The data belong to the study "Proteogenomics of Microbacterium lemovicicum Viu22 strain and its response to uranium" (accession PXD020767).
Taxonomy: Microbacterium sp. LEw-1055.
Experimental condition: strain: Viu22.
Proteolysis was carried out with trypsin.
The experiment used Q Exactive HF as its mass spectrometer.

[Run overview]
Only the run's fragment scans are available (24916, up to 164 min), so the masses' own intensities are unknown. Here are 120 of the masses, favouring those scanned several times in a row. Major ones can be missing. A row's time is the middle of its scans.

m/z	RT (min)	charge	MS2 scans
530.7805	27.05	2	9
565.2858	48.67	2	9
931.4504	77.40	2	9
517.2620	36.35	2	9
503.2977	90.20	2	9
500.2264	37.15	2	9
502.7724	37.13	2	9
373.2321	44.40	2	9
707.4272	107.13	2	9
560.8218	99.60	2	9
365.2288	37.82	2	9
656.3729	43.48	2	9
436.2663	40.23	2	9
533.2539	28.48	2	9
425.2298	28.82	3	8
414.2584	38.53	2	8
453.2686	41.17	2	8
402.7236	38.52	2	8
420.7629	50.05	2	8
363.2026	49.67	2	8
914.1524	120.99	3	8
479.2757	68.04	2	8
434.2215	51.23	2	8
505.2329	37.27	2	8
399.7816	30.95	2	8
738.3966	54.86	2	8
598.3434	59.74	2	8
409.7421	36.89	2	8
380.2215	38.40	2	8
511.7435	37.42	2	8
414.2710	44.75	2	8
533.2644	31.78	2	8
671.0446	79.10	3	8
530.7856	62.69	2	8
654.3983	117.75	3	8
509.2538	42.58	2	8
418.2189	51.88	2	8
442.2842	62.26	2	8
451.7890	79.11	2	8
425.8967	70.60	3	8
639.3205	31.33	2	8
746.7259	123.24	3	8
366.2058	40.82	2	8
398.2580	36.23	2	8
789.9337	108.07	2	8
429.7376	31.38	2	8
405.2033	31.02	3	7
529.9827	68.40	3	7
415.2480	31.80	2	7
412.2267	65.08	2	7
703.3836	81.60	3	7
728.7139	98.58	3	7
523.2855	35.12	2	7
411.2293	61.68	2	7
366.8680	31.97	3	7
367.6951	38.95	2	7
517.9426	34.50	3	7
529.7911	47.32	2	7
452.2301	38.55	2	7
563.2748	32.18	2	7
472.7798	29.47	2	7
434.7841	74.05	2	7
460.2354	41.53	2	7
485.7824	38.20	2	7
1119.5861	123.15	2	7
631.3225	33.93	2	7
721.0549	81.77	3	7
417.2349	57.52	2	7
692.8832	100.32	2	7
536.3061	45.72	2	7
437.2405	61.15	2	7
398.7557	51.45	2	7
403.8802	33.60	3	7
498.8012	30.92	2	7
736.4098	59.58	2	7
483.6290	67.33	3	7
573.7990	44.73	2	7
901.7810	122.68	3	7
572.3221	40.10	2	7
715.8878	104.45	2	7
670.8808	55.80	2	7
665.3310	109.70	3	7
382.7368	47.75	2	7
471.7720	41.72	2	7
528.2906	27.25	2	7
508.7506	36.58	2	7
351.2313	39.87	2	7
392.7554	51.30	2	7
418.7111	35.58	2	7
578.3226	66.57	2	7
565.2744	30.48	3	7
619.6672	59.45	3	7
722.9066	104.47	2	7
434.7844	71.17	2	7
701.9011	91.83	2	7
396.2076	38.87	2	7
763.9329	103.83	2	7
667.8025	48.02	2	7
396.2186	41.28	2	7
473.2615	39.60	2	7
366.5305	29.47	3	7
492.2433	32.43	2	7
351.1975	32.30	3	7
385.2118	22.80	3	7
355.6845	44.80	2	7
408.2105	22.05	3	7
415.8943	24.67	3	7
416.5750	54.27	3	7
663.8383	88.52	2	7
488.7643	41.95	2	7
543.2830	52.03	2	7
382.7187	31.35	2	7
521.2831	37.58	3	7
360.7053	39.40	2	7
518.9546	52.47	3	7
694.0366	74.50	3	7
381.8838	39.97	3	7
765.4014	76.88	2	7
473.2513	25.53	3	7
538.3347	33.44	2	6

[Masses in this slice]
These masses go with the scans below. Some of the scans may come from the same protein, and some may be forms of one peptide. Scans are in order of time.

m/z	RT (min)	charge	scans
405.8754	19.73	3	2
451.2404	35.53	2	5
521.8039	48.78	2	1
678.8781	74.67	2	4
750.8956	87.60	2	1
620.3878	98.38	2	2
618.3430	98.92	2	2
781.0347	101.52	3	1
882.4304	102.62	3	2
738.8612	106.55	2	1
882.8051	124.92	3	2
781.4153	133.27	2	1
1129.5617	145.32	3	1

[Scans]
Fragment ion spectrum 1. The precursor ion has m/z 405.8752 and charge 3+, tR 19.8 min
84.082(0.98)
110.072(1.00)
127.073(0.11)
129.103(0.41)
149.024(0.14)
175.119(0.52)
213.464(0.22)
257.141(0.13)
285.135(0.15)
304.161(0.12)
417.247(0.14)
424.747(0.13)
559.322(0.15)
Rank 1: HFEKDAALER (prob. 99%)
Fragment annotation: 175.119 y1, 304.161 y2, 417.247 y3, 559.322 y5, 285.135 b2, 257.141 a2, 84.082 Imm-K-17, 110.072 Imm-H

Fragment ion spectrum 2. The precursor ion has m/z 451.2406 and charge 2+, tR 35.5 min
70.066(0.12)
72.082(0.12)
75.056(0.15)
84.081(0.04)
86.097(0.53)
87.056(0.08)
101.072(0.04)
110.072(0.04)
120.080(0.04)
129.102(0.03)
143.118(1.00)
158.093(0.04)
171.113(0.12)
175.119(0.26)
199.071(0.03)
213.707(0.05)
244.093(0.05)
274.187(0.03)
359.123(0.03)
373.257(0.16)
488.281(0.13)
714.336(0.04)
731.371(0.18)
Rank 1: GINEDVVR (prob. 99%)
Fragment annotation: 175.119 y1, 274.187 y2, 373.257 y3, 488.281 y4, 731.371 y6, 171.113 b2, 158.093 y1-17, 714.336 y6-17, 143.118 a2, 244.093 internal NE, 72.082 Imm-V, 86.097 Imm-L/I, 87.056 Imm-N

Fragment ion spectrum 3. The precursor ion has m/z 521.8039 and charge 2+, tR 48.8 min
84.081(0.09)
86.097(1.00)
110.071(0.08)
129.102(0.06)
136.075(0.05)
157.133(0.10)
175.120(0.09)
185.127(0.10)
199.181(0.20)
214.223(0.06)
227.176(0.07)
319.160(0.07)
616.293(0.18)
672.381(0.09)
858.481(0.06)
Rank 1: IASVNVNGIR (prob. 90%)
Fragment annotation: 175.120 y1, 672.381 y6, 858.481 y8, 185.127 b2, 157.133 a2, 86.097 Imm-L/I

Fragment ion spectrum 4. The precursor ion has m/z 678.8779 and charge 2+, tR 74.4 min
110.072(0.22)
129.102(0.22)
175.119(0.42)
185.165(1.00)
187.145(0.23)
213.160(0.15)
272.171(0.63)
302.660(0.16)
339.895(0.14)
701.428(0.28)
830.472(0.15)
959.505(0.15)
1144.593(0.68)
Rank 1: VIGQEEAIAALSR (prob. 90%)
Fragment annotation: 175.119 y1, 701.428 y7, 830.472 y8, 959.505 y9, 1144.593 y11, 213.160 b2, 185.165 a2

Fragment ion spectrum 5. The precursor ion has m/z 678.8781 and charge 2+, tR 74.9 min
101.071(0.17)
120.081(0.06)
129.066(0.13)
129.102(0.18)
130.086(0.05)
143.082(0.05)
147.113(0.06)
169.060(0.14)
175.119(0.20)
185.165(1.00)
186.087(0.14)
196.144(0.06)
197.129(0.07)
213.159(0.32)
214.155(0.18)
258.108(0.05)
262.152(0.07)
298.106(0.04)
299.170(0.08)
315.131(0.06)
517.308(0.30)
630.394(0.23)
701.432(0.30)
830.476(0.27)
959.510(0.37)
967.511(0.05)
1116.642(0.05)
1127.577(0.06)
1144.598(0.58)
The same precursor as scan 4. Shared peaks include scan 4's b2, y1, y7, y8, y9 and y11.
Rank 1: VIGQEEAIAALSR (prob. 99%)
Fragment annotation: 175.119 y1, 262.152 y2, 517.308 y5, 630.394 y6, 701.432 y7, 830.476 y8, 959.510 y9, 1144.598 y11, 213.159 b2, 1127.577 y11-17, 185.165 a2, 143.082 internal AA, 186.087 internal GQ, 258.108 internal QE, 299.170 internal IGQ, 315.131 internal GQE, 101.071 Imm-Q

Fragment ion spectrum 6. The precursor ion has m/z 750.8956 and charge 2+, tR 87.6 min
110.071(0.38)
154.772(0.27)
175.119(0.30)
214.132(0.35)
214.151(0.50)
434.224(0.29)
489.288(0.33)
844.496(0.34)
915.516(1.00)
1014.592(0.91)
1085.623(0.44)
Rank 1: TGPC[Carbamidomethyl]AVALLEAGVSR (prob. 90%)
Fragment annotation: 175.119 y1, 844.496 y8, 915.516 y9, 1014.592 y10, 1085.623 y11

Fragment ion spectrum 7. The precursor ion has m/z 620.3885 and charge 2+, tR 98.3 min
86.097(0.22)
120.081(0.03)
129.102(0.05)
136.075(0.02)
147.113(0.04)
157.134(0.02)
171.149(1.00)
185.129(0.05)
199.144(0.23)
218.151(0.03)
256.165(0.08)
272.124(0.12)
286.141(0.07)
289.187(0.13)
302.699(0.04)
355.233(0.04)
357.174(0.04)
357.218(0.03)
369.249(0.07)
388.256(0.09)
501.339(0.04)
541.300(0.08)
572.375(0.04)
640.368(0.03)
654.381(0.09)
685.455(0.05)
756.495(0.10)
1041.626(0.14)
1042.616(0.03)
Rank 1: VVGDLALALVAAK (prob. 99%)
Fragment annotation: 147.113 y1, 218.151 y2, 289.187 y3, 388.256 y4, 501.339 y5, 572.375 y6, 685.455 y7, 756.495 y8, 1041.626 y11, 199.144 b2, 256.165 b3, 129.102 y1-18, 171.149 a2, 157.134 internal LA-28, 185.129 internal LA, 272.124 internal VGD, 286.141 internal GDL, 355.233 internal ALVA, 357.174 internal GDLA, 369.249 internal LALA, 86.097 Imm-L/I

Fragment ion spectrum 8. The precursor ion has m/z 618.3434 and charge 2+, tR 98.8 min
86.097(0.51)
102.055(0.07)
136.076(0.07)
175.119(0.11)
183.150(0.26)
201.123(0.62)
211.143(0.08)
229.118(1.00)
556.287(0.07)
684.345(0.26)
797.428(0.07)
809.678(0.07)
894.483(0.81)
Rank 1: VEIPLQAYFR (prob. 99%)
Fragment annotation: 175.119 y1, 556.287 y4, 684.345 y5, 797.428 y6, 894.483 y7, 229.118 b2, 201.123 a2, 183.150 internal IP-28, 211.143 internal IP, 86.097 Imm-L/I, 102.055 Imm-E, 136.076 Imm-Y

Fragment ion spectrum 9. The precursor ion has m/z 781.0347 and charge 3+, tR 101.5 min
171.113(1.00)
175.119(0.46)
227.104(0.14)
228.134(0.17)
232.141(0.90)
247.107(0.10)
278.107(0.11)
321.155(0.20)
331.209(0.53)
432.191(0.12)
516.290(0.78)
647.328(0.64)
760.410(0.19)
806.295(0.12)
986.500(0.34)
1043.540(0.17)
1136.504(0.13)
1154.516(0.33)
Rank 1: no reliable match

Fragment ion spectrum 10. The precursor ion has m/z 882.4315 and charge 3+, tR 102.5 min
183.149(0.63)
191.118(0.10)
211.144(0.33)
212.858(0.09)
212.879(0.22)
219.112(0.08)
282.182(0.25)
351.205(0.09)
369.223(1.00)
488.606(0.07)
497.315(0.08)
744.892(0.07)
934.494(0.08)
Rank 1: FAPLASAFGEIEC[Carbamidomethyl]NGFWNHKPPR (prob. 60%); else something else (prob. 40%)
Fragment annotation: 369.223 y3, 497.315 y4, 934.494 y7, 219.112 b2, 191.118 a2, 183.149 internal PL-28, 211.144 internal PL, 282.182 internal APL

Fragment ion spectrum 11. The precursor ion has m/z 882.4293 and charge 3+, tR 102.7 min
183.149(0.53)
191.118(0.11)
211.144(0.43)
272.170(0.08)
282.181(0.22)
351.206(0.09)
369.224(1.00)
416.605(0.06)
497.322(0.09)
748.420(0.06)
Rank 1: FAPLASAFGEIEC[Carbamidomethyl]NGFWNHKPPR (prob. 60%); else something else (prob. 40%)
Fragment annotation: 272.170 y2, 369.224 y3, 497.322 y4, 748.420 y6, 191.118 a2, 183.149 internal PL-28, 211.144 internal PL, 282.181 internal APL

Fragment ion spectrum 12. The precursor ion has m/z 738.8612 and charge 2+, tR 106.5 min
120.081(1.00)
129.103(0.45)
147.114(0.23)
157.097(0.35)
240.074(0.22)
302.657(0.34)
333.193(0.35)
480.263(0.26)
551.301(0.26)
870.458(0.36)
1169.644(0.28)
Rank 1: VGTDFSGYVAFWK (prob. 99%)
Fragment annotation: 147.114 y1, 333.193 y2, 480.263 y3, 551.301 y4, 870.458 y7, 157.097 b2, 129.103 a2, 120.081 Imm-F

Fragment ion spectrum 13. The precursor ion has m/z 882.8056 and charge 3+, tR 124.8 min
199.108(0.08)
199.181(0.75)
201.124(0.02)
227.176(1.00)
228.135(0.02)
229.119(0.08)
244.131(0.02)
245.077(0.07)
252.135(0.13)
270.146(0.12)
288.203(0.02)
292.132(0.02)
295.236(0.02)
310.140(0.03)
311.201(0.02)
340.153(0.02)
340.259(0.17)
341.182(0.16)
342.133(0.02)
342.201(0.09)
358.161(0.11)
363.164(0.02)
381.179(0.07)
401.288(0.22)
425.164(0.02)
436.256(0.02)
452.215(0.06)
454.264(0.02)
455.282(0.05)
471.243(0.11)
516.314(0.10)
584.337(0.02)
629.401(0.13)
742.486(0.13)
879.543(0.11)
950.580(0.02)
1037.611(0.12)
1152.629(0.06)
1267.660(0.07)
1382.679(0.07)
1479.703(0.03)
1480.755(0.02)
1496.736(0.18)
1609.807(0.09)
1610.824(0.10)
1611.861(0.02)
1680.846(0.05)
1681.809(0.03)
Rank 1: LLILDEPTAALNDDDSAHLLDLIR (prob. 99%)
Fragment annotation: 288.203 y2, 401.288 y3, 516.314 y4, 629.401 y5, 742.486 y6, 879.543 y7, 950.580 y8, 1037.611 y9, 1152.629 y10, 1267.660 y11, 1382.679 y12, 1496.736 y13, 1680.846 y15, 227.176 b2, 340.259 b3, 1609.807 b15, 1479.703 y13-17, 199.181 a2, 199.108 internal PT, 201.124 internal LD-28, 228.135 internal LN, 229.119 internal LD, 244.131 internal TAA, 245.077 internal DE, 252.135 internal PTA-18, 270.146 internal PTA, 340.153 internal LDE-18, 341.182 internal PTAA, 342.201 internal ILD, 358.161 internal LDE, 454.264 internal PTAAL, 471.243 internal ILDE, 1610.824 b15 13C

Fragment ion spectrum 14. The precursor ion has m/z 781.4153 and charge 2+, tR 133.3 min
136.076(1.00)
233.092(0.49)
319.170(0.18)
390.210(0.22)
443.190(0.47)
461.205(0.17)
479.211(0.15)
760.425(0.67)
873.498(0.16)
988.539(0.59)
Rank 1: [Gln->pyro-Glu]-QVYSLDLGSLIAGSR (prob. 90%)
Fragment annotation: 319.170 y3, 390.210 y4, 760.425 y8, 873.498 y9, 988.539 y10, 461.205 b4, 443.190 b4-18, 479.211 internal YSLD, 136.076 Imm-Y

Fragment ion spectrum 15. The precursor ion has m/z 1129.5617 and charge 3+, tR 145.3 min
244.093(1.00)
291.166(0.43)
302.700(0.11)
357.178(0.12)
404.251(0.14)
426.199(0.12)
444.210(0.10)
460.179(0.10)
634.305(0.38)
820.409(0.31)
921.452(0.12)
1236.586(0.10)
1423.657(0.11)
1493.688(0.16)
Rank 1: DQISFAGPYFVTGQGLLVAADSDITSVDDLSGK (prob. 90%)
Fragment annotation: 291.166 y3, 404.251 y4, 634.305 y6, 820.409 y8, 921.452 y9, 1236.586 y12, 1493.688 y15, 244.093 b2, 357.178 b3, 444.210 b4, 426.199 b4-18

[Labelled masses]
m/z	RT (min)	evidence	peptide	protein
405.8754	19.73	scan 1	HFEKDAALER	NDP-hexose 4-ketoreductase (A0A147EZZ6)
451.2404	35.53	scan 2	GINEDVVR	Fe-S cluster assembly protein SufB (A0A147F5H7)
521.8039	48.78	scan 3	IASVNVNGIR	-
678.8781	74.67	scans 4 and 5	VIGQEEAIAALSR	NDP-hexose 4-ketoreductase (A0A147EZZ6)
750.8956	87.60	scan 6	TGPC[Carbamidomethyl]AVALLEAGVSR	-
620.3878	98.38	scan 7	VVGDLALALVAAK	-
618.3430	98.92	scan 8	VEIPLQAYFR	Fe-S cluster assembly protein SufB (A0A147F5H7)
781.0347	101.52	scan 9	unknown	-
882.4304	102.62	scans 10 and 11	FAPLASAFGEIEC[Carbamidomethyl]NGFWNHKPPR (uncertain)	-
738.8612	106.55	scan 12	VGTDFSGYVAFWK	-
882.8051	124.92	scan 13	LLILDEPTAALNDDDSAHLLDLIR	-
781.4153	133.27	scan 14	[Gln->pyro-Glu]-QVYSLDLGSLIAGSR	NDP-hexose 4-ketoreductase (A0A147EZZ6)
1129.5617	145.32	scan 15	DQISFAGPYFVTGQGLLVAADSDITSVDDLSGK	-

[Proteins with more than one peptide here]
- Scans 1, 4, 5 and 14: 3 peptides of NDP-hexose 4-ketoreductase (NS220_05390, A0A147EZZ6, Microbacterium testaceum). These scans cover residues 247-261, 332-341 and 519-531 of its 841 residues.
- Scans 2 and 8: 2 peptides of Fe-S cluster assembly protein SufB (RSA3_12935, A0A147F5H7, Microbacterium testaceum). These scans cover residues 34-41 and 201-210 of its 472 residues.